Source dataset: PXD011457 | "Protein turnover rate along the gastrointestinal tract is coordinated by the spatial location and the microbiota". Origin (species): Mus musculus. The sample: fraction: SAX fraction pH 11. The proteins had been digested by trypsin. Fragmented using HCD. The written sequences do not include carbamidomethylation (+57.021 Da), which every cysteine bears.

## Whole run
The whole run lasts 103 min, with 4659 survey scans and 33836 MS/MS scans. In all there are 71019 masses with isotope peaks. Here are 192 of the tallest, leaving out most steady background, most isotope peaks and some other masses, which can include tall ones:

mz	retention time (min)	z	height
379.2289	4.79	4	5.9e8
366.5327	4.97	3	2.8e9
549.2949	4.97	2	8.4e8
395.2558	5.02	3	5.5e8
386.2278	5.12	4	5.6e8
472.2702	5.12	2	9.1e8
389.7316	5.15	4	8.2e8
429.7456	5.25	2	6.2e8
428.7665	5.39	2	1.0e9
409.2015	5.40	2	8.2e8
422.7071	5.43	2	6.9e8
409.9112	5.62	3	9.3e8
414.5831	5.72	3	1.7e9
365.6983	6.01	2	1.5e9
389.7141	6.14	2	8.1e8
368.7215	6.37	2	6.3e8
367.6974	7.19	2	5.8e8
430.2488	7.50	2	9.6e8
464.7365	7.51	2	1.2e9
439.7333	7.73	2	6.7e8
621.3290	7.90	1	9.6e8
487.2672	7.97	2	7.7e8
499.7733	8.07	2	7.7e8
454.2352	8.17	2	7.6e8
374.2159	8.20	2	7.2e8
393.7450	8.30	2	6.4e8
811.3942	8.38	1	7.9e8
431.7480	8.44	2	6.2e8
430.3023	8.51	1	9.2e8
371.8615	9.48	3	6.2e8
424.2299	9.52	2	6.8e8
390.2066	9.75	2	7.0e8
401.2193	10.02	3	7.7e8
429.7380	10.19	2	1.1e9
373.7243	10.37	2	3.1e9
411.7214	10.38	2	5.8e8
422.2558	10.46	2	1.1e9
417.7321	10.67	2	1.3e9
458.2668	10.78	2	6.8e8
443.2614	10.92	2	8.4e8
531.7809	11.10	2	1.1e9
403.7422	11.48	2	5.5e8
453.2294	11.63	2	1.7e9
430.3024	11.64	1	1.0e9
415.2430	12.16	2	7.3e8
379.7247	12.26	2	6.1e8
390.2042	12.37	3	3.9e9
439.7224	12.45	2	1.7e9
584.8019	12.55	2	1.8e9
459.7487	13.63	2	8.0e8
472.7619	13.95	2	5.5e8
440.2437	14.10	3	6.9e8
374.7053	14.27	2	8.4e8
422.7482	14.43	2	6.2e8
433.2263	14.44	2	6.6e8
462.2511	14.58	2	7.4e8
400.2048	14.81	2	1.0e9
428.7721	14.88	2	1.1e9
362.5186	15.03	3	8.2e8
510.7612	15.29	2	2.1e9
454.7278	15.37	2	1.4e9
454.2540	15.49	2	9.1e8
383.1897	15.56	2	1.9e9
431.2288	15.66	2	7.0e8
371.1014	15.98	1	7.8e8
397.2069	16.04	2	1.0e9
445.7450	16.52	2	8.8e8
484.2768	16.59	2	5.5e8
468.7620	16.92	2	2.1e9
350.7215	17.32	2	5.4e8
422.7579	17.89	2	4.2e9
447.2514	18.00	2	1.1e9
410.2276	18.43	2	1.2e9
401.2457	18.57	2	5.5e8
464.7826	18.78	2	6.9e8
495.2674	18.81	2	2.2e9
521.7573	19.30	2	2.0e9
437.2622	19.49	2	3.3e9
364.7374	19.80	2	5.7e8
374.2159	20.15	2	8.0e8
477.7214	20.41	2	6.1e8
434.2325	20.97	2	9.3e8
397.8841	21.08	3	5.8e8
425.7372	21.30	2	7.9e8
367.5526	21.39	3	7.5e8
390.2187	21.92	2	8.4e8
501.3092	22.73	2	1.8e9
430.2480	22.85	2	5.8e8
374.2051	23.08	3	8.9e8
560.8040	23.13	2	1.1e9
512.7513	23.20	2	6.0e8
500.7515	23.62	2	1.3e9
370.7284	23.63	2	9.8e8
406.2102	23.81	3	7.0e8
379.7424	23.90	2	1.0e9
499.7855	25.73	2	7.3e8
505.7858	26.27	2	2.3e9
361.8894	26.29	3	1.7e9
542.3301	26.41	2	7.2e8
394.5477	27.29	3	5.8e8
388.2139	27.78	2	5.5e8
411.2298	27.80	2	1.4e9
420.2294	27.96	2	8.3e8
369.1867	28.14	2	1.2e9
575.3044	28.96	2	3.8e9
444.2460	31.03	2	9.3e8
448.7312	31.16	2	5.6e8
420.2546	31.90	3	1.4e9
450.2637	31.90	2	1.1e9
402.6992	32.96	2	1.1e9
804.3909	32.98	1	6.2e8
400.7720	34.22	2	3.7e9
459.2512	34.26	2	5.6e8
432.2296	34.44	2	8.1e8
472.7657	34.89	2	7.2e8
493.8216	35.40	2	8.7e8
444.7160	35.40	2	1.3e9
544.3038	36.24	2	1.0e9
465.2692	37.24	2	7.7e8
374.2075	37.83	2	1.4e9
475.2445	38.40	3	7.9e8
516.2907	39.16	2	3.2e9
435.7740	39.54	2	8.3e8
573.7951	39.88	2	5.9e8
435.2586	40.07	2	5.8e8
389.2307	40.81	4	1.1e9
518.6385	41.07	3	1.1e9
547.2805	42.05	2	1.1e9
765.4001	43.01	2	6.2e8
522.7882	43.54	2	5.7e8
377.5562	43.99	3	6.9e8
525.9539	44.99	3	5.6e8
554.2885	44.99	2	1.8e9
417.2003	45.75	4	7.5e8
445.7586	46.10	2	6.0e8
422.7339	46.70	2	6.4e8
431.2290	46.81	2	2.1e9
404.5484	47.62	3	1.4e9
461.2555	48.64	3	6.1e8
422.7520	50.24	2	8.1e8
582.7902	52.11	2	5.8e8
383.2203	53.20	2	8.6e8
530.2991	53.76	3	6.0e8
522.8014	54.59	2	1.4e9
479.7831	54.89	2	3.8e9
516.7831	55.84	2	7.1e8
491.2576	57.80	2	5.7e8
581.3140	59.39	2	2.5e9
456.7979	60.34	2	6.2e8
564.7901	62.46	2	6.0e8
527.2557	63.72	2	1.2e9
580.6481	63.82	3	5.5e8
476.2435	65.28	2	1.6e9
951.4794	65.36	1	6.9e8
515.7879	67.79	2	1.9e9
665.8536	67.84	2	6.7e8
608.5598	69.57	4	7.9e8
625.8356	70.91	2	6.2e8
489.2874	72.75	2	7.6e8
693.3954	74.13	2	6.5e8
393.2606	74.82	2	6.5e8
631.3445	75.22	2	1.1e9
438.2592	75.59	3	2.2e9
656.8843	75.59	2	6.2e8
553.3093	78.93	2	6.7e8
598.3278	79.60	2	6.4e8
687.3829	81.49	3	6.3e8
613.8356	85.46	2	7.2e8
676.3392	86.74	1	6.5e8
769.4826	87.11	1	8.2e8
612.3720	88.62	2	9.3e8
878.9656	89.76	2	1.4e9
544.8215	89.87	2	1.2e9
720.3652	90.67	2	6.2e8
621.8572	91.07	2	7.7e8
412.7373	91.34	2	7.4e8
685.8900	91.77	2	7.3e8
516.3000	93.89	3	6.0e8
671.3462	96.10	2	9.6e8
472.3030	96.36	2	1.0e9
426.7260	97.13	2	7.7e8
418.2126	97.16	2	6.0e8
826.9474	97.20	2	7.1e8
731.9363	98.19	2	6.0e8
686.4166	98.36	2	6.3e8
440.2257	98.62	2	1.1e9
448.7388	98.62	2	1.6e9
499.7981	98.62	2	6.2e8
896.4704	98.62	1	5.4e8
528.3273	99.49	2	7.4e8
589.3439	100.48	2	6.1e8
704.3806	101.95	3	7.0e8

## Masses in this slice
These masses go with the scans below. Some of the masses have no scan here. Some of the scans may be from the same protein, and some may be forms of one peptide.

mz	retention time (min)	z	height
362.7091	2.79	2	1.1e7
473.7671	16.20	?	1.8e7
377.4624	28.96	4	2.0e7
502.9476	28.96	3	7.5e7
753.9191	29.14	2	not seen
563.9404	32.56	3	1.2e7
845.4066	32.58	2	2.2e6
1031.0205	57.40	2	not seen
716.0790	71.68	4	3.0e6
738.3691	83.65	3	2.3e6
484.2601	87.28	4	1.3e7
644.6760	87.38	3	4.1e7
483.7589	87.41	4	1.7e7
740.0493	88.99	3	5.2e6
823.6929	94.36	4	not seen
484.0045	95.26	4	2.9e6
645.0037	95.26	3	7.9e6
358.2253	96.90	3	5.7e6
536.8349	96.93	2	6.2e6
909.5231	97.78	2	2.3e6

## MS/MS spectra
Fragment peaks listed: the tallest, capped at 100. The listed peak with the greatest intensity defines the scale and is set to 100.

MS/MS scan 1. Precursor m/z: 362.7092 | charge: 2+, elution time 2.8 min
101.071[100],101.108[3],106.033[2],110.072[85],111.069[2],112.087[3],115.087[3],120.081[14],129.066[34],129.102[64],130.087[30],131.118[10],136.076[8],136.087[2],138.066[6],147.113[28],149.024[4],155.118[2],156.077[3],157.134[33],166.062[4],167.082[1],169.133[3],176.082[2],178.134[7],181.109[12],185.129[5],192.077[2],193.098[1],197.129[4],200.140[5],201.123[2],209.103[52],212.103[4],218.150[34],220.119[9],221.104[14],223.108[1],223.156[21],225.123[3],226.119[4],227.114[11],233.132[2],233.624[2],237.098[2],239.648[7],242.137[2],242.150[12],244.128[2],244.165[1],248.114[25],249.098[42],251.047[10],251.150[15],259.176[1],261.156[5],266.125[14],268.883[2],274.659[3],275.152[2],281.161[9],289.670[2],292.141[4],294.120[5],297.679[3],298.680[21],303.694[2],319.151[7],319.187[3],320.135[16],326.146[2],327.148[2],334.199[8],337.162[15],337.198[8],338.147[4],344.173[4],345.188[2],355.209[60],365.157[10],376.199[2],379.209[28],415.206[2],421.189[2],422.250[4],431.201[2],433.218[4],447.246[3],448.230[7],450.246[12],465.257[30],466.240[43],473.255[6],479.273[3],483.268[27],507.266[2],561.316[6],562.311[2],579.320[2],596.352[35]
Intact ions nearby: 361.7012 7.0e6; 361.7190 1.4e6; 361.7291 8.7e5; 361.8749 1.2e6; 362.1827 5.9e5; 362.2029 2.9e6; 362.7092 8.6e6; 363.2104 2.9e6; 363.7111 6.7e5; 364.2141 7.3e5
Sequence: GALQHAK
P(correct): 99%
Also possible: none found
Protein: Cystathionine gamma-lyase (Cth, Q8VCN5)
Peak identities: 101.071 a2; 110.072 imm H; 129.102 y1-H2O; 355.209 y3; 209.103 HA internal; 466.240 y4-NH3; 596.352 y5; 129.066 b2; 218.150 y2; 157.134 AL-CO internal; 465.257 y4-H2O; 130.087 y1-NH3; 379.209 LQH internal; 147.113 y1; 483.268 y4; 298.680 y5^2+; 337.162 QHA internal; 266.125 QH internal; 181.109 HA-CO internal; 450.246 ALQH internal; 242.150 b3; 334.199 y6^2+; 337.198 y3-H2O; 200.140 y2-H2O; 185.129 AL internal; 479.273 a5; 101.108 imm K; 233.624 y4-NH3^2+; 201.123 y2-NH3; 579.320 y5-NH3; 507.266 b5; 242.137 y4^2+

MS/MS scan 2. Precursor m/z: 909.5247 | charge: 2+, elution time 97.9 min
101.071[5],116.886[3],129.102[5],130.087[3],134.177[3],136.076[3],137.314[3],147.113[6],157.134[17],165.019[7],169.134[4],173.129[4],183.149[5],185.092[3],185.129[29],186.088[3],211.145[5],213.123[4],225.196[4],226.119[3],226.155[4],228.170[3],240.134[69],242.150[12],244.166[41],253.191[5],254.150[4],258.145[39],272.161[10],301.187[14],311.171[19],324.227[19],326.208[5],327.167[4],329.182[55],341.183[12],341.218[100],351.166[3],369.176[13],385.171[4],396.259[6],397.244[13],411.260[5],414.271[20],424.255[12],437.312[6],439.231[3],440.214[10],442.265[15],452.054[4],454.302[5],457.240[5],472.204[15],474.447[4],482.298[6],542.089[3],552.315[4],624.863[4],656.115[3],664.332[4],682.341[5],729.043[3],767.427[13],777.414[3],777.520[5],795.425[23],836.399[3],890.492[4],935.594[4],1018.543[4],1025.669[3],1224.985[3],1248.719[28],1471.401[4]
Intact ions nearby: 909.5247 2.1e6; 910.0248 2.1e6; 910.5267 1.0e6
Sequence: GSLALQPSEASPLLLPPK
P(correct): 99%
Also possible: none found
Protein: NAD(P)H pyrophosphatase NUDT13, mitochondrial (Nudt13, Q8JZU0)
Peak identities: 341.218 y3; 240.134 b3-H2O; 329.182 b4; 244.166 y2; 258.145 b3; 185.129 LA internal; 1248.719 y12; 414.271 a5; 311.171 b4-H2O; 324.227 PLL internal; 157.134 LA-CO internal; 472.204 PSEAS internal; 442.265 b5; 301.187 a4; 424.255 b5-H2O; 242.150 LQ internal; 272.161 SLA internal; 437.312 PLLL internal; 147.113 y1; 129.102 y1-H2O; 101.071 imm Q; 777.520 y7; 454.302 y4; 211.145 PL internal; 183.149 PL-CO internal; 411.260 SPLL internal; 385.171 PSEA internal; 254.150 SLA-H2O internal; 226.155 y2-H2O; 624.863 y12^2+; 935.594 y9; 552.315 b6-H2O; 226.119 QP internal; 130.087 y1-NH3; 185.092 PS internal

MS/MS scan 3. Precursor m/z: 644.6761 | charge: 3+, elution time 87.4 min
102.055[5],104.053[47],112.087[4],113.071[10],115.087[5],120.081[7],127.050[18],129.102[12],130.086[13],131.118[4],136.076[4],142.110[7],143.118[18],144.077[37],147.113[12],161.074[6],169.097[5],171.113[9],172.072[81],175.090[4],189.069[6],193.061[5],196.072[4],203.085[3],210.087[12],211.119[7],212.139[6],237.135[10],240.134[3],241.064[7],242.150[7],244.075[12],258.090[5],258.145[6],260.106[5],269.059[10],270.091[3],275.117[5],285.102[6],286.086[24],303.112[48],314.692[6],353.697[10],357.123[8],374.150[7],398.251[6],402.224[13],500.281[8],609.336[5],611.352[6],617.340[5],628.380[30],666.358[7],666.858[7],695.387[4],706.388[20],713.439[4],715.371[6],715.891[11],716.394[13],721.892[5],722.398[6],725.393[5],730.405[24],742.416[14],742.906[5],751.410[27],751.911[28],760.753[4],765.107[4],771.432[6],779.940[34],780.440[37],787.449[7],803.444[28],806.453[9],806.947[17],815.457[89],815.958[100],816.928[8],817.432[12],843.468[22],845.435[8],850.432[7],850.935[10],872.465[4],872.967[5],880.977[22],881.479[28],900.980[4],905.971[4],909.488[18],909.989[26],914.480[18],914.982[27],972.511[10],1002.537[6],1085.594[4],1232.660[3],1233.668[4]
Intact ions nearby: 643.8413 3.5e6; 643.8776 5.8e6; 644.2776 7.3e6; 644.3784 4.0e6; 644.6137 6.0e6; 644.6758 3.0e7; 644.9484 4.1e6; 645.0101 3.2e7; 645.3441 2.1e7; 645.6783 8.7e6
Sequence: NGMAVARFLETNPRVEK
P(correct): 99%
Also possible: none found
Protein: Cystathionine gamma-lyase (Cth, Q8VCN5)
Peak identities: 815.958 y14^2+ 13C; 815.457 y14^2+; 172.072 b2; 303.112 b3; 104.053 imm M; 780.440 y13^2+ 13C; 144.077 a2; 779.940 y13^2+; 628.380 y5; 881.479 y15^2+ 13C; 909.989 y16^2+ 13C; 286.086 b3-NH3; 730.405 y12^2+; 843.468 y7; 880.977 y15^2+; 143.118 AV-CO internal; 909.488 y16^2+; 806.947 y14-NH3^2+; 742.416 y6; 130.086 y1-NH3; 129.102 y1-H2O; 147.113 y1; 972.511 y8; 806.453 y14-H2O^2+; 171.113 AV internal; 357.123 b4-NH3; 374.150 b4; 242.150 AVA internal; 120.081 imm F; 722.398 y12-NH3^2+ 13C; 771.432 y13-NH3^2+; 285.102 b3-H2O; 611.352 y5-NH3; 189.069 GM internal; 161.074 GM-CO internal; 398.251 AVAR internal; 314.692 y5^2+; 258.145 y2-H2O; 725.393 y6-NH3; 102.055 imm E; 275.117 a3; 260.106 GMA internal; 872.967 y15-NH3^2+ 13C; 721.892 y12-NH3^2+; 1085.594 y9; 112.087 imm R-NH3; 1233.668 y10 13C; 872.465 y15-NH3^2+; 900.980 y16-NH3^2+; 175.090 MA-CO internal; 1232.660 y10; 203.085 MA internal

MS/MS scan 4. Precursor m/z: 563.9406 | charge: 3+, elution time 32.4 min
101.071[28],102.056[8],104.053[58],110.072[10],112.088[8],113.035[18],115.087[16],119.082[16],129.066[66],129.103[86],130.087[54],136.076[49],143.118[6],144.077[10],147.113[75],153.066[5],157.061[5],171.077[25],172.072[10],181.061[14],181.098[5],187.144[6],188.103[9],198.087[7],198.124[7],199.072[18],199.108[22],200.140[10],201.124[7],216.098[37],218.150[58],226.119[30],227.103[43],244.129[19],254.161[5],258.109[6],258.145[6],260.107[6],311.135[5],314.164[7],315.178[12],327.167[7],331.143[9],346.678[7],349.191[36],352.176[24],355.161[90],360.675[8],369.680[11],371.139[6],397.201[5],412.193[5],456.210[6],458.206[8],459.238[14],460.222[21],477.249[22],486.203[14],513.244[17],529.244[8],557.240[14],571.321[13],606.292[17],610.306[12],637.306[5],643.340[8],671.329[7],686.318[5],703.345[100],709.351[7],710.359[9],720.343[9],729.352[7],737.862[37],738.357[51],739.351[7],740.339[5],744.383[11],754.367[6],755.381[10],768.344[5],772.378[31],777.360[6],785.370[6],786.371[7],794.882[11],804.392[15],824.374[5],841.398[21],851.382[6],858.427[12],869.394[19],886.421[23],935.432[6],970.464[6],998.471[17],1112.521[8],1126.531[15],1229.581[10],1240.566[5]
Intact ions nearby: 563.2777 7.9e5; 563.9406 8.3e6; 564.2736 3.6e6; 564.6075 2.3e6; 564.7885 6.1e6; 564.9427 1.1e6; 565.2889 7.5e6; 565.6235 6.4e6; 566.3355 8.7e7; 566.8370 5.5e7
Sequence: TNGTRPQMTPEQMAK
P(correct): 99%
Also possible: none found
Protein: Unconventional myosin-VI (Myo6, V9GX76)
Peak identities: 703.345 y6; 355.161 PEQ internal; 129.103 y1-H2O; 147.113 y1; 104.053 imm M; 218.150 y2; 130.087 y1-NH3; 738.357 b7-NH3; 227.103 PE internal; 216.098 b2; 737.862 y13^2+; 349.191 y3; 226.119 PQ internal; 101.071 imm Q; 352.176 y6^2+; 886.421 b8; 477.249 y4; 199.108 TP internal; 460.222 y4-NH3; 869.394 b8-NH3; 199.072 b2-NH3; 513.244 b5-NH3; 606.292 y5; 804.392 y7; 486.203 PEQM internal; 459.238 y4-H2O; 557.240 PEQMA internal; 858.427 a8; 315.178 GTR internal; 794.882 y14^2+; 369.680 b7-NH3^2+; 200.140 y2-H2O; 755.381 b7; 144.077 NG-CO internal; 172.072 NG internal; 188.103 a2; 331.143 QMA internal; 458.206 PQMT internal; 102.056 imm E; 112.088 imm R-NH3; 709.351 y12^2+; 198.087 b2-H2O; 201.124 y2-NH3; 729.352 y13-NH3^2+; 314.164 b6^2+; 198.124 PQ-CO internal; 935.432 y8; 456.210 TPEQ internal; 258.109 EQ internal; 260.107 QM internal; 254.161 RP internal; 686.318 y6-NH3; 181.098 TP-H2O internal

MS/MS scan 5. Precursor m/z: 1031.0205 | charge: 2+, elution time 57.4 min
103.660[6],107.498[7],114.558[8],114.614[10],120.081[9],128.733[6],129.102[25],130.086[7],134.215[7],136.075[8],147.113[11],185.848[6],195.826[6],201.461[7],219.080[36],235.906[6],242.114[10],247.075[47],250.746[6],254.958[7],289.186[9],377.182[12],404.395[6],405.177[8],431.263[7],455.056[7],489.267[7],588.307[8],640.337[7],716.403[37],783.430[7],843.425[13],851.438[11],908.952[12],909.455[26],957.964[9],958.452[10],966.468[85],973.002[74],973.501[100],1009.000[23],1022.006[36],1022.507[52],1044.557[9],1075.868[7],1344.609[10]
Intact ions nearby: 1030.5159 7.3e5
Sequence: unknown

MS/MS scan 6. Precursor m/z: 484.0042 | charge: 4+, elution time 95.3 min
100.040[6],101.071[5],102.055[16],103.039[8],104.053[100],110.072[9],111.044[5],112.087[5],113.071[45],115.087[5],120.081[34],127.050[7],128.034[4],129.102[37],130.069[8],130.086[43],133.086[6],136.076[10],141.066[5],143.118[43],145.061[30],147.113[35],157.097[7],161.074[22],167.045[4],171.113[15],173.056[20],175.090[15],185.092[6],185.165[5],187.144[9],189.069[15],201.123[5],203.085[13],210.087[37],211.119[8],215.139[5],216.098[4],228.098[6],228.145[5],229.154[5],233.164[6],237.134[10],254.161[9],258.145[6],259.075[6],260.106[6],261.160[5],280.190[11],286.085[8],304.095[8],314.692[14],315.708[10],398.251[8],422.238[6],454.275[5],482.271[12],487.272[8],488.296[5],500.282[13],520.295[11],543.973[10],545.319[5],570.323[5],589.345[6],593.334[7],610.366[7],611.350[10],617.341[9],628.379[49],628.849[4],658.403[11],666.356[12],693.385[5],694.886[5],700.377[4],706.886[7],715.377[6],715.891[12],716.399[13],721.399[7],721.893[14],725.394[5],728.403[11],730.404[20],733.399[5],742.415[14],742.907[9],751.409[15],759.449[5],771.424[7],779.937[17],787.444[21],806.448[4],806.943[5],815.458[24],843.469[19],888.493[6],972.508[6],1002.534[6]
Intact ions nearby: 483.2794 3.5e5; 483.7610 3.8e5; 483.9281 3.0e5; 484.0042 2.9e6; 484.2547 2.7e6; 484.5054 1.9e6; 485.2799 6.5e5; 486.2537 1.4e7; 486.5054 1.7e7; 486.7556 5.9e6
Against scan 3, the neutral mass is about 0.98 Da heavier. Shared peaks include scan 3's y5, y5^2+, y6, y7, y8, y12^2+, y13^2+ and y14^2+. Moved by the same mass: scan 3's b2 to 173.056, b3 to 304.095.
Sequence: N(deam)GMAVARFLETNPRVEK
P(correct): 90%
Also possible: none found
Protein: Cystathionine gamma-lyase (Cth, Q8VCN5)
Peak identities: 104.053 imm M; 628.379 y5; 143.118 AV-CO internal; 130.086 y1-NH3; 129.102 y1-H2O; 147.113 y1; 120.081 imm F; 145.061 a2; 815.458 y14^2+; 161.074 GM-CO internal; 173.056 b2; 730.404 y12^2+; 843.469 y7; 779.937 y13^2+; 102.055 imm E; 171.113 AV internal; 189.069 GM internal; 175.090 MA-CO internal; 742.415 y6; 721.893 y12-NH3^2+; 314.692 y5^2+; 203.085 MA internal; 482.271 PRVE internal; 520.295 y13^3+; 611.350 y5-NH3; 543.973 y14^3+; 254.161 PR internal; 130.069 y2-NH3^2+; 398.251 AVAR internal; 487.272 y12^3+; 304.095 b3; 286.085 b3-H2O; 721.399 y12-H2O^2+; 610.366 y5-H2O; 771.424 y13-NH3^2+; 972.508 y8; 233.164 FL-CO internal; 422.238 y7^2+; 258.145 y2-H2O; 260.106 GMA internal; 806.943 y14-NH3^2+; 488.296 ARFL internal; 725.394 y6-NH3; 694.886 y11^2+; 228.145 AR internal; 112.087 imm R-NH3; 261.160 FL internal; 806.448 y14-H2O^2+; 216.098 TN internal

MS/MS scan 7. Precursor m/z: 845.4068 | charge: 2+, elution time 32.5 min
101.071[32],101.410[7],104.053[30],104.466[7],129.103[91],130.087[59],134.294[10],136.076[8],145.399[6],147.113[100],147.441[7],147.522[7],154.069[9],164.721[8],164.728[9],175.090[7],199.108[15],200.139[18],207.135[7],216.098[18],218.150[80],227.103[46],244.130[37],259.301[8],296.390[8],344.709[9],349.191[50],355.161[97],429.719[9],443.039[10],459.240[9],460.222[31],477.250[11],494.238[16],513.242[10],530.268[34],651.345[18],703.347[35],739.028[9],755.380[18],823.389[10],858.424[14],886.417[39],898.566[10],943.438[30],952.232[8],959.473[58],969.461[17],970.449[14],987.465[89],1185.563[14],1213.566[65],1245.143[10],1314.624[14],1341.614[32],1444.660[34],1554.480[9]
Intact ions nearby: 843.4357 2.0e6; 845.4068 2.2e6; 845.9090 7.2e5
The same neutral mass as scan 4, at another charge and at about the same time. Shared peaks include scan 4's b2, b7, b8, y1, y2, y3, y4 and y6.
Sequence: TNGTRPQMTPEQMAK
P(correct): 99%
Also possible: none found
Protein: Unconventional myosin-VI (Myo6, V9GX76)
Peak identities: 147.113 y1; 355.161 PEQ internal; 129.103 y1-H2O; 987.465 b9; 218.150 y2; 1213.566 b11; 130.087 y1-NH3; 959.473 a9; 349.191 y3; 227.103 PE internal; 886.417 b8; 703.347 y6; 530.268 b5; 1341.614 b12; 101.071 imm Q; 460.222 y4-NH3; 104.053 imm M; 755.380 b7; 216.098 b2; 200.139 y2-H2O; 969.461 b9-H2O; 494.238 b9^2+; 199.108 TP internal; 858.424 a8; 970.449 b9-NH3; 1185.563 a11; 477.250 y4; 513.242 b5-NH3; 459.240 y4-H2O

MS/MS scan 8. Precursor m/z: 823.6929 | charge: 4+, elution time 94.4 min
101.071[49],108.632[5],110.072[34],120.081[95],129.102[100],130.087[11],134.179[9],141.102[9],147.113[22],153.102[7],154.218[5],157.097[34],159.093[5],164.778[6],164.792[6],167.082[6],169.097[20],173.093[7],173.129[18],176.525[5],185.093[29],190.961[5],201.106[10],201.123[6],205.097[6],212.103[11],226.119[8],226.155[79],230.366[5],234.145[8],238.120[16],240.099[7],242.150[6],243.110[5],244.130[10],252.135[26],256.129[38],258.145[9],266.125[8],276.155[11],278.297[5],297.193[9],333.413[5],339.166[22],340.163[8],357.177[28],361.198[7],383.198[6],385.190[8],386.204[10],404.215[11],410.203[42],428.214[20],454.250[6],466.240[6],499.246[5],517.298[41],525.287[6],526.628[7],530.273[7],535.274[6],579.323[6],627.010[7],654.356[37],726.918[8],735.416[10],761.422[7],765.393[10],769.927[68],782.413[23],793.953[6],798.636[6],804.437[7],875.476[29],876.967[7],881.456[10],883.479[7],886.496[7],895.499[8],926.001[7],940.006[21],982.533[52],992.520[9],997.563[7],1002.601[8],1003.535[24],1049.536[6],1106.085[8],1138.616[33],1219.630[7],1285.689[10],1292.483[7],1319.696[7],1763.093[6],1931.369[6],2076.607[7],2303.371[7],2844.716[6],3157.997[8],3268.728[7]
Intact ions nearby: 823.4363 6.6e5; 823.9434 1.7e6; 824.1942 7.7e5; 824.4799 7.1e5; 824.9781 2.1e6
Sequence: SPATAPKPMPPRPPLPNQQFGVSLQHLQEK isolated at M+1
P(correct): 99%
Also possible: none found
Protein: Rho GTPase-activating protein 1 (Arhgap1, Q5FWK3)
Peak identities: 129.102 y1-H2O; 120.081 imm F; 226.155 PK internal; 769.927 b15^2+; 982.533 y8; 101.071 imm Q; 410.203 b5-H2O; 517.298 y4; 256.129 b3; 654.356 y5; 157.097 a2; 110.072 imm H; 1138.616 y10; 185.093 b2; 875.476 b17^2+; 357.177 b4; 1003.535 b19^2+; 782.413 y6; 147.113 y1; 339.166 b4-H2O; 169.097 PA internal; 428.214 b5; 173.129 SL-CO internal; 238.120 b3-H2O; 212.103 PN internal; 130.087 y1-NH3; 404.215 y3; 276.155 y2; 765.393 y6-NH3; 244.130 ATA internal; 881.456 b9; 1285.689 y11; 386.204 y3-H2O; 297.193 APK internal; 141.102 PA-CO internal; 258.145 y2-H2O; 226.119 ATA-H2O internal; 340.163 PNQ internal; 266.125 QH internal; 895.499 y7; 173.093 AT internal; 1319.696 y23^2+; 761.422 b15-NH3^2+; 383.198 y6-NH3^2+; 454.250 PKPM internal; 167.082 b2-H2O; 201.123 SL internal; 242.150 LQ internal; 205.097 FG internal; 466.240 SLQH internal; 243.110 NQ internal

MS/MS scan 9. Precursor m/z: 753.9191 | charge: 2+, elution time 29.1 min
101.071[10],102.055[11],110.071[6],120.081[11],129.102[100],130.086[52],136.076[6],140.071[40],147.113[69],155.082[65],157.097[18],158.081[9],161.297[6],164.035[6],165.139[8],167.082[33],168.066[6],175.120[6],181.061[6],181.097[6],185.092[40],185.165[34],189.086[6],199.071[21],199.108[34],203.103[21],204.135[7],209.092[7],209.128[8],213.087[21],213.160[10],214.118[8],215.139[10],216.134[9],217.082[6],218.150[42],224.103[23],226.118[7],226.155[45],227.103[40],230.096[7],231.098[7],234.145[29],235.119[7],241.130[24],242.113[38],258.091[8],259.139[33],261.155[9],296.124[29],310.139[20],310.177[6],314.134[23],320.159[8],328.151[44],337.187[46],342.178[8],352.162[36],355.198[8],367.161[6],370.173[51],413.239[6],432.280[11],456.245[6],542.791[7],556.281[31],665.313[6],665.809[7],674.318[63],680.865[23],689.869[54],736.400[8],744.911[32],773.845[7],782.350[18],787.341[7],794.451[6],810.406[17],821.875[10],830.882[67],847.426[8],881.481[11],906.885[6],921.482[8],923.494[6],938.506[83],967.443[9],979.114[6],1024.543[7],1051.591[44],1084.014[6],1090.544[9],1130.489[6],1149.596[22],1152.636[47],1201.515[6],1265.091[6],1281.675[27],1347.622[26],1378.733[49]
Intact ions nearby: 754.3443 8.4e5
Sequence: KPETLGSNTRLYK
P(correct): 99%
Also possible: none found
Protein: UDP-glucuronosyltransferase (Ugt2b34, Q8K154)
Peak identities: 129.102 y1-H2O; 938.506 y8; 147.113 y1; 689.869 y12^2+; 130.086 y1-NH3; 1378.733 y12; 1152.636 y10; 337.187 b3-H2O; 226.155 b2; 328.151 PET internal; 1051.591 y9; 744.911 prec-H2O^2+; 1281.675 y11; 680.865 b12^2+; 310.139 PET-H2O internal; 810.406 b8-NH3; 881.481 y7; 102.055 imm E; 209.128 b2-NH3; 355.198 b3; 921.482 y8-NH3; 542.791 b10^2+; 794.451 y6; 310.177 y2; 136.076 imm Y; 456.245 b4

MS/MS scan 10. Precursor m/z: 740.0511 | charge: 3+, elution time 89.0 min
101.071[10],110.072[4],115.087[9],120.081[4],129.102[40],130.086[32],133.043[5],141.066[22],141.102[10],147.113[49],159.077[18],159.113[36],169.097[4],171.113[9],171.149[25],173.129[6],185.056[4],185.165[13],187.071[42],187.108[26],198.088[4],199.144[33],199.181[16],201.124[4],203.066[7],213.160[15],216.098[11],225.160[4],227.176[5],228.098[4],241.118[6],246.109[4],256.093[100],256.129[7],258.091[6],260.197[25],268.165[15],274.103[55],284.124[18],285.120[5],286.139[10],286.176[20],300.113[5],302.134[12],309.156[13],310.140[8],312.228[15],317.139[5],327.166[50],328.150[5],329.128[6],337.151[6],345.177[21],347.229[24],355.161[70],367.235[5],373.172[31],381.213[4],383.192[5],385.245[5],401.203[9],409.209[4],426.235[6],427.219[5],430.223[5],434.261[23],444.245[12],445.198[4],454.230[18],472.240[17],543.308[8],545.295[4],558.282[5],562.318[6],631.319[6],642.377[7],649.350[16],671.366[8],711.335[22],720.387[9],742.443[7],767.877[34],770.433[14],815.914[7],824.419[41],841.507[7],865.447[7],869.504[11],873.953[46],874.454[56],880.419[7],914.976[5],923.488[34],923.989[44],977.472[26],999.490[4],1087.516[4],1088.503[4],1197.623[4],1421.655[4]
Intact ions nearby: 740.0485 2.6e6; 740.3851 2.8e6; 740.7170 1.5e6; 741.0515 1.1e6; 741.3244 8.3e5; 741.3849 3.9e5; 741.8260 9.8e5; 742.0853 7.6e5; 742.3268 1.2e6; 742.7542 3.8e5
Sequence: ADSVVVLLCRQPCASQSSLK
P(correct): 99%
Also possible: none found
Protein: Regulator of nonsense transcripts 1 (Upf1, Q9EPU0)
Peak identities: 256.093 b3-H2O; 355.161 b4-H2O; 874.454 y15^2+ 13C; 274.103 b3; 147.113 y1; 873.953 y15^2+; 923.989 y16^2+ 13C; 187.071 b2; 824.419 y14^2+; 129.102 y1-H2O; 159.113 SV-CO internal; 767.877 y13^2+; 923.488 y16^2+; 199.144 VV internal; 130.086 y1-NH3; 373.172 b4; 977.472 y9; 187.108 SV internal; 260.197 y2; 171.149 VV-CO internal; 347.229 y3; 434.261 y4; 711.335 y12^2+; 345.177 a4; 286.176 SVV internal; 454.230 b5-H2O; 284.124 DSV-H2O internal; 159.077 a2; 472.240 b5; 649.350 y6; 199.181 LL-CO internal; 213.160 VL internal; 268.165 SVV-H2O internal; 312.228 VVL internal; 185.165 VL-CO internal; 444.245 a5; 302.134 DSV internal; 216.098 SQ internal; 101.071 imm Q; 720.387 y7; 401.203 DSVV internal; 543.308 LLCR internal; 865.447 y15-NH3^2+; 203.066 DS internal; 880.419 y8; 562.318 y5; 329.128 PCA internal; 258.091 PC internal; 631.319 y11^2+; 173.129 SL-CO internal; 227.176 LL internal; 385.245 SVVV internal; 430.223 LCR internal; 558.282 LCRQ internal; 317.139 CR internal; 133.043 imm C(cam); 914.976 y16-NH3^2+; 1088.503 y10-NH3; 445.198 CRQ internal; 185.056 DS-H2O internal; 198.088 SQ-H2O internal; 246.109 a3; 169.097 SV-H2O internal; 201.124 SL internal; 545.295 y5-NH3; 1087.516 y10-H2O; 1421.655 y12

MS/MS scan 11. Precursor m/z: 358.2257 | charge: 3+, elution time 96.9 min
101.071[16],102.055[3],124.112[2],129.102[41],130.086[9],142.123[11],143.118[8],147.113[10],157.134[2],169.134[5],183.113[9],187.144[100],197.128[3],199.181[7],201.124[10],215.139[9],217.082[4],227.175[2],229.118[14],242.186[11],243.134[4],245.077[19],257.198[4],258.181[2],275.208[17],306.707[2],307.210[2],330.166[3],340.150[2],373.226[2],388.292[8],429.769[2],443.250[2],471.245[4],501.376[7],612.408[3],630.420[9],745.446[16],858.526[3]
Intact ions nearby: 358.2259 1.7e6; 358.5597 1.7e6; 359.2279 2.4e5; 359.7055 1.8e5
Sequence: TILDELLKK
P(correct): 99%
Also possible: none found
Protein: UDP-glucuronosyltransferase (Ugt2b34, Q8K154)
Peak identities: 187.144 a2; 129.102 y1-H2O; 245.077 DE internal; 275.208 y2; 745.446 y6; 229.118 LD internal; 242.186 LK internal; 147.113 y1; 201.124 LD-CO internal; 630.420 y5; 215.139 b2; 130.086 y1-NH3; 388.292 y3; 199.181 IL-CO internal; 501.376 y4; 257.198 y2-H2O; 471.245 ILDE internal; 243.134 EL internal; 217.082 DE-CO internal; 197.128 b2-H2O; 102.055 imm E; 858.526 y7; 612.408 y5-H2O; 429.769 y7^2+; 373.226 y6^2+; 227.175 IL internal; 258.181 y2-NH3; 306.707 y5-H2O^2+; 443.250 b4

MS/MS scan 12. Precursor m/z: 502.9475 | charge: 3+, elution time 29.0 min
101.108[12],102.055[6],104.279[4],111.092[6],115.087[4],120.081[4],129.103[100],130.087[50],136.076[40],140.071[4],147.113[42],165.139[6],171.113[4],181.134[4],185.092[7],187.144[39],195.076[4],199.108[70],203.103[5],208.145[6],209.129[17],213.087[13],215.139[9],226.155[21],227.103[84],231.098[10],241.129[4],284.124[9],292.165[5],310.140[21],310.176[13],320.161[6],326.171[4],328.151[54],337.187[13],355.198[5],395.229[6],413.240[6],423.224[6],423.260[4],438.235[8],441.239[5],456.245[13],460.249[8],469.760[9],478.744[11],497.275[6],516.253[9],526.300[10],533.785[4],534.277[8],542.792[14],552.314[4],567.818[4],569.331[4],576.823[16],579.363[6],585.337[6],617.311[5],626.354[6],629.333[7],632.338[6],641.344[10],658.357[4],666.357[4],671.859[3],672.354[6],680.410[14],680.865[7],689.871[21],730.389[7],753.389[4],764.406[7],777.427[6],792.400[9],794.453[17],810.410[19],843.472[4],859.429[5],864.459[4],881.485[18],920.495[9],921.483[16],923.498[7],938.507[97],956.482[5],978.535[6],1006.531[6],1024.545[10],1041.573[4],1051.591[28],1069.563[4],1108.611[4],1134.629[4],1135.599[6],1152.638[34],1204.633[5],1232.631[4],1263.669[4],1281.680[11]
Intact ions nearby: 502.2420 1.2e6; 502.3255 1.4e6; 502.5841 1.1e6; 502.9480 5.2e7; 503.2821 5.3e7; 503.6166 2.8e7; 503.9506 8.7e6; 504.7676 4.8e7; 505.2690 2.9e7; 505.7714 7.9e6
Same neutral mass as scan 9, at another charge and at about the same time. Recurring here: that scan's y2, y6, y7, y8, y9, y10, y11 and y12^2+.
Sequence: KPETLGSNTRLYK
P(correct): 99%
Also possible: none found
Protein: UDP-glucuronosyltransferase (Ugt2b34, Q8K154)
Peak identities: 129.103 y1-H2O; 938.507 y8; 227.103 PE internal; 199.108 PE-CO internal; 328.151 PET internal; 130.087 y1-NH3; 147.113 y1; 136.076 imm Y; 187.144 TL-CO internal; 1152.638 y10; 1051.591 y9; 226.155 b2; 310.140 PET-H2O internal; 689.871 y12^2+; 881.485 y7; 209.129 b2-NH3; 794.453 y6; 576.823 y10^2+; 921.483 y8-NH3; 542.792 b10^2+; 680.410 y5; 213.087 ET-H2O internal; 337.187 b3-H2O; 310.176 y2; 456.245 b4; 101.108 a1; 1281.680 y11; 526.300 y9^2+; 231.098 ET internal; 641.344 y11^2+; 215.139 TL internal; 469.760 y8^2+; 920.495 y8-H2O; 460.249 y12^3+; 534.277 b10-NH3^2+; 438.235 b4-H2O; 680.865 b12^2+; 579.363 y4; 632.338 y11-H2O^2+; 497.275 prec-NH3^3+; 777.427 y6-NH3; 626.354 b6; 672.354 b12-NH3^2+; 102.055 imm E; 208.145 b2-H2O; 203.103 ET-CO internal; 355.198 b3; 292.165 y2-H2O; 1263.669 y11-H2O; 423.260 y3; 1134.629 y10-H2O; 569.331 b5; 864.459 y7-NH3; 171.113 LG internal; 567.818 y10-H2O^2+; 533.785 b10-H2O^2+; 671.859 b12-H2O^2+

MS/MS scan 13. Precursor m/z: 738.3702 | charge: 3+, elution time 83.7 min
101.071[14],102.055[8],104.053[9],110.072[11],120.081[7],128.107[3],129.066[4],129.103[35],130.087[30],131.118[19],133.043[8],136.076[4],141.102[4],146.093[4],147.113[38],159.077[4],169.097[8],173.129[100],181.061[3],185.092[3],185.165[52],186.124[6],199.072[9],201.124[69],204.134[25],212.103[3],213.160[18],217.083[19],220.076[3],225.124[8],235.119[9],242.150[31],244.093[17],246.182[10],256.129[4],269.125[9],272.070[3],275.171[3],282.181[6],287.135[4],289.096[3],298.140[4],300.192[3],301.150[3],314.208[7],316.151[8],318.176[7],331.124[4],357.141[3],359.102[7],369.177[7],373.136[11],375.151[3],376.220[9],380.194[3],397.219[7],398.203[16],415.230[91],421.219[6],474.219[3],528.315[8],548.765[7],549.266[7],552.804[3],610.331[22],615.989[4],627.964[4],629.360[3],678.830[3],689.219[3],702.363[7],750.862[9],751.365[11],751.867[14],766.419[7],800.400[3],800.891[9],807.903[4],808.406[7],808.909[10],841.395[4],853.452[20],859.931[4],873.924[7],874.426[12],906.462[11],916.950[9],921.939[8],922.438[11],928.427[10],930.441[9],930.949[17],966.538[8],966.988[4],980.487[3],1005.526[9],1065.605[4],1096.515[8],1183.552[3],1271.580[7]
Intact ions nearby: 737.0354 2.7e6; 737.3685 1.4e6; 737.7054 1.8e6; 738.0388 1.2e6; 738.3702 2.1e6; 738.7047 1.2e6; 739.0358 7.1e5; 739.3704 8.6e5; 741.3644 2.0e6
Sequence: SILQCSENSEVISHTIPNGK
P(correct): 99%
Also possible: none found
Protein: Sodium/myo-inositol cotransporter (Slc5a3, Q9JKZ2)
Peak identities: 173.129 a2; 415.230 y4; 201.124 b2; 147.113 y1; 129.103 y1-H2O; 130.087 y1-NH3; 204.134 y2; 853.452 y8; 398.203 y4-NH3; 101.071 imm Q; 110.072 imm H; 269.125 PNG internal; 102.055 imm E; 528.315 y5; 133.043 imm C(cam); 316.151 SEV internal; 966.538 y9; 397.219 y4-H2O; 314.208 b3; 318.176 y3; 766.419 y7; 186.124 y2-H2O; 282.181 VIS-H2O internal; 1065.605 y10; 298.140 SEV-H2O internal; 331.124 SEN internal; 301.150 y3-NH3; 629.360 y6; 300.192 VIS internal

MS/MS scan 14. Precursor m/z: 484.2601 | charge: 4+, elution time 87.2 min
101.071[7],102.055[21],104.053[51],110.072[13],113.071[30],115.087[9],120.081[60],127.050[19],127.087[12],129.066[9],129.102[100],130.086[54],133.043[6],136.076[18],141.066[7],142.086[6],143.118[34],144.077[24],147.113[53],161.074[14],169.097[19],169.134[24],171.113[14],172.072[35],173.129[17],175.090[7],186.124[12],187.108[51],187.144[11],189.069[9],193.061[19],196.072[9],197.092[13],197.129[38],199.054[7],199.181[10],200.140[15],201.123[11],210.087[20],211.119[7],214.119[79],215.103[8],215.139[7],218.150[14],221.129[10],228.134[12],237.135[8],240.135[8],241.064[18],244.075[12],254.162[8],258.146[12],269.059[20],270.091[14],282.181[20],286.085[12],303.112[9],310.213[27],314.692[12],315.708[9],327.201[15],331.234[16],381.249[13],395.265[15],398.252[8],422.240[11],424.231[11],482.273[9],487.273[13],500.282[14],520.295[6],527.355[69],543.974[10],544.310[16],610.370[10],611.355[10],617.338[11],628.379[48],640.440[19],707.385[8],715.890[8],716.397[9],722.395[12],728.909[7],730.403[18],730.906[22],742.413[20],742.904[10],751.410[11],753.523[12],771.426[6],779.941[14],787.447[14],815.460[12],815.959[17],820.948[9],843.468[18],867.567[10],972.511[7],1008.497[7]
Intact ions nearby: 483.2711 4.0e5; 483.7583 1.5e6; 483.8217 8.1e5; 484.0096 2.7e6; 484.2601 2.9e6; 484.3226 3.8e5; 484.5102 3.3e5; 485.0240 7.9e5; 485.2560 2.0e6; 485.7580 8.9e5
Sequence: NGMAVARFLETNPRVEK isolated at M+2
P(correct): 99%
Also possible: none found
Protein: Cystathionine gamma-lyase (Cth, Q8VCN5)
Peak identities: 129.102 y1-H2O; 120.081 imm F; 130.086 y1-NH3; 147.113 y1; 104.053 imm M; 628.379 y5; 172.072 b2; 144.077 a2; 730.906 y12^2+ 13C; 102.055 imm E; 742.413 y6; 730.403 y12^2+; 843.468 y7; 815.959 y14^2+ 13C; 544.310 y14^3+ 13C; 779.941 y13^2+; 487.273 y12^3+; 314.692 y5^2+; 258.146 y2-H2O; 815.460 y14^2+; 286.085 b3-NH3; 422.240 y7^2+; 610.370 y5-H2O; 543.974 y14^3+; 611.355 y5-NH3; 482.273 PRVE internal; 303.112 b3; 398.252 AVAR internal; 972.511 y8; 771.426 y13-NH3^2+; 520.295 y13^3+

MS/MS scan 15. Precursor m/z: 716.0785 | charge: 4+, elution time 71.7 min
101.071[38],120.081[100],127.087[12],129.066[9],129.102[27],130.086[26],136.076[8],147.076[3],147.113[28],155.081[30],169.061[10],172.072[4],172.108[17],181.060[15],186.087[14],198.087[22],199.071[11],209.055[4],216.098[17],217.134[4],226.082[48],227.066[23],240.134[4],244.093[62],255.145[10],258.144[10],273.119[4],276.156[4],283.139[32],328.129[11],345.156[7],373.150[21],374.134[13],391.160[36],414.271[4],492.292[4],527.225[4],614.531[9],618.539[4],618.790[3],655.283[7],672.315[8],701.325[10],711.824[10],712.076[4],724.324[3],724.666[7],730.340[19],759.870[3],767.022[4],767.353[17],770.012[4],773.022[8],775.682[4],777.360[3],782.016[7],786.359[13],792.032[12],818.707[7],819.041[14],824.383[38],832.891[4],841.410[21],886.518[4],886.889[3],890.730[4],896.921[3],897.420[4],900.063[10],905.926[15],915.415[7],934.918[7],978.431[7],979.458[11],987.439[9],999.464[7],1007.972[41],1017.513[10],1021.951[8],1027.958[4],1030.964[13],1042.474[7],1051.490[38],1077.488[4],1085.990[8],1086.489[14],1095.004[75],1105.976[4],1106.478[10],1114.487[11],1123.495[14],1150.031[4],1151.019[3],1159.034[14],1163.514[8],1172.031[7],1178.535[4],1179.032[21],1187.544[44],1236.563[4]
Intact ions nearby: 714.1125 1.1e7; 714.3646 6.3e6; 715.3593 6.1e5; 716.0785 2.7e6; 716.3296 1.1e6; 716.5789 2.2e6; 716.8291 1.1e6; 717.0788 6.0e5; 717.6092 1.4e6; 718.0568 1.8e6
Sequence: QDFPGQSSGFEYSRSGNPTRNCLEK
P(correct): 99%
Also possible: none found
Protein: Cystathionine gamma-lyase (Cth, Q8VCN5)
Peak identities: 120.081 imm F; 1095.004 y19^2+; 244.093 b2; 226.082 b2-H2O; 1187.544 y21^2+; 1007.972 y17^2+; 1051.490 y18^2+; 101.071 a1; 824.383 y22^3+; 391.160 b3; 283.139 PGQ internal; 155.081 PG internal; 147.113 y1; 129.102 y1-H2O; 130.086 y1-NH3; 227.066 b2-NH3; 1179.032 y21-NH3^2+; 373.150 b3-H2O; 841.410 y14^2+; 730.340 y19^3+; 216.098 a2; 905.926 y15^2+; 1086.489 y19-NH3^2+; 186.087 GQ internal; 1159.034 y20^2+; 374.134 b3-NH3; 127.087 PG-CO internal; 792.032 y21^3+; 979.458 y16^2+; 711.824 prec-NH3^4+; 1017.513 y8; 701.325 y18^3+; 258.144 y2-H2O; 136.076 imm Y; 1021.951 b19^2+; 1085.990 y19-H2O^2+; 773.022 y20^3+; 672.315 y17^3+; 1042.474 y18-H2O^2+; 999.464 y17-NH3^2+; 655.283 b6-H2O; 172.072 GN internal; 276.156 y2; 618.539 y22^4+; 527.225 b5-H2O; 832.891 y14-NH3^2+; 897.420 y15-NH3^2+; 1178.535 y21-H2O^2+; 273.119 GQS internal; 1150.031 y20-H2O^2+; 712.076 prec-NH3^4+ 13C; 618.790 y22^4+ 13C; 896.921 y15-H2O^2+; 759.870 y13^2+

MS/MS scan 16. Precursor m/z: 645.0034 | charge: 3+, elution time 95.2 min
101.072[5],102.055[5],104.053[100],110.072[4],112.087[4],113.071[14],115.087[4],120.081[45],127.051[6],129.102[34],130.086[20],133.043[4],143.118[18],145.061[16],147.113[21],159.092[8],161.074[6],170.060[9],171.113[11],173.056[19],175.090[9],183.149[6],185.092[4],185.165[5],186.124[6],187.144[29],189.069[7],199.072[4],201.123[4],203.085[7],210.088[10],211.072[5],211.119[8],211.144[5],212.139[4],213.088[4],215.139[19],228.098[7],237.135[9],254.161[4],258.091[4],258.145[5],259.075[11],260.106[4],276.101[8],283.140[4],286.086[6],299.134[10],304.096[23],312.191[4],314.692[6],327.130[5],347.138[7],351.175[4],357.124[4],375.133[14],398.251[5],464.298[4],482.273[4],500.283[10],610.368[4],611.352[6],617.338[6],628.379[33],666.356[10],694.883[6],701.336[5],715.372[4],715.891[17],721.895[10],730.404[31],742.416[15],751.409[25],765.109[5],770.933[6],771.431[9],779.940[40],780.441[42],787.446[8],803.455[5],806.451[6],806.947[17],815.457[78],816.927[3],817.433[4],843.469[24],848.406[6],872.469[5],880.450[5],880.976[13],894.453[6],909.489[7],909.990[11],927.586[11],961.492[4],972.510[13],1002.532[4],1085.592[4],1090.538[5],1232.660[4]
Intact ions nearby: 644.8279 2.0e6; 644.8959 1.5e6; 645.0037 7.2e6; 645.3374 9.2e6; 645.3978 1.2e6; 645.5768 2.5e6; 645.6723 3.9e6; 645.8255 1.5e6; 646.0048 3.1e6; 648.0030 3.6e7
The same neutral mass as scan 6, at another charge and at about the same time. The peaks in common include scan 6's y5^2+, y6, y7, y8, y11^2+, y12^2+, y13^2+ and y14^2+.
Sequence: N(deam)GMAVARFLETNPRVEK
P(correct): 99%
Also possible: none found
Protein: Cystathionine gamma-lyase (Cth, Q8VCN5)
Peak identities: 104.053 imm M; 815.457 y14^2+; 120.081 imm F; 780.441 y13^2+ 13C; 779.940 y13^2+; 129.102 y1-H2O; 628.379 y5; 730.404 y12^2+; 843.469 y7; 304.096 b3; 147.113 y1; 130.086 y1-NH3; 173.056 b2; 143.118 AV-CO internal; 806.947 y14-NH3^2+; 145.061 a2; 742.416 y6; 375.133 b4; 972.510 y8; 880.976 y15^2+; 909.990 y16^2+ 13C; 171.113 AV internal; 721.895 y12-NH3^2+; 175.090 MA-CO internal; 771.431 y13-NH3^2+; 276.101 a3; 347.138 a4; 909.489 y16^2+; 203.085 MA internal; 189.069 GM internal; 694.883 y11^2+; 611.352 y5-NH3; 161.074 GM-CO internal; 314.692 y5^2+; 848.406 b8; 806.451 y14-H2O^2+; 286.086 b3-H2O; 770.933 y13-H2O^2+; 398.251 AVAR internal; 102.055 imm E; 872.469 y15-NH3^2+; 258.145 y2-H2O; 1090.538 b10; 701.336 b7; 357.124 b4-H2O; 112.087 imm R-NH3; 1232.660 y10; 260.106 GMA internal; 351.175 b7^2+; 961.492 b9; 482.273 PRVE internal; 1085.592 y9; 610.368 y5-H2O; 254.161 PR internal

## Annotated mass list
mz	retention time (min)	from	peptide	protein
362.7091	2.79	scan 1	GALQHAK	Cth
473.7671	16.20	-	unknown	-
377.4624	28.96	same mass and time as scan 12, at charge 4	KPETLGSNTRLYK	Ugt2b34
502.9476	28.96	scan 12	KPETLGSNTRLYK	Ugt2b34
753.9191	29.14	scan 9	KPETLGSNTRLYK	Ugt2b34
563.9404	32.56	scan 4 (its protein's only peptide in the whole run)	TNGTRPQMTPEQMAK	Myo6 (rests on one peptide)
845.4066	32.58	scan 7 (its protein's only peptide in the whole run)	TNGTRPQMTPEQMAK	Myo6 (rests on one peptide)
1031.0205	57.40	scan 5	unknown	-
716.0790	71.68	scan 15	QDFPGQSSGFEYSRSGNPTRNCLEK	Cth
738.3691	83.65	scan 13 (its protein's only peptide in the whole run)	SILQCSENSEVISHTIPNGK	Slc5a3 (rests on one peptide)
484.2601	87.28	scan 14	NGMAVARFLETNPRVEK isolated at M+2	Cth
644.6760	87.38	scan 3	NGMAVARFLETNPRVEK	Cth
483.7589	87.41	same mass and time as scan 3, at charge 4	NGMAVARFLETNPRVEK	Cth
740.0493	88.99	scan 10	ADSVVVLLCRQPCASQSSLK	Upf1
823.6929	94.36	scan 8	SPATAPKPMPPRPPLPNQQFGVSLQHLQEK isolated at M+1	Arhgap1
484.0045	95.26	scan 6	N(deam)GMAVARFLETNPRVEK	Cth
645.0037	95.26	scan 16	N(deam)GMAVARFLETNPRVEK	Cth
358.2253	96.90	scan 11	TILDELLKK	Ugt2b34
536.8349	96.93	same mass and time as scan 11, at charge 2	TILDELLKK	Ugt2b34
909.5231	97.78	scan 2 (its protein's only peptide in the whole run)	GSLALQPSEASPLLLPPK	Nudt13 (rests on one peptide)

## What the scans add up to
- Scans 1, 3, 6, 14, 15 and 16: 3 peptides of Cystathionine gamma-lyase (Cth, Q8VCN5). These scans cover residues 48-72, 271-287 and 319-325 of its 398 residues.
- Scans 9, 11 and 12: 2 peptides of UDP-glucuronosyltransferase (Ugt2b34, Q8K154). These scans cover residues 43-51 and 346-358 of its 532 residues.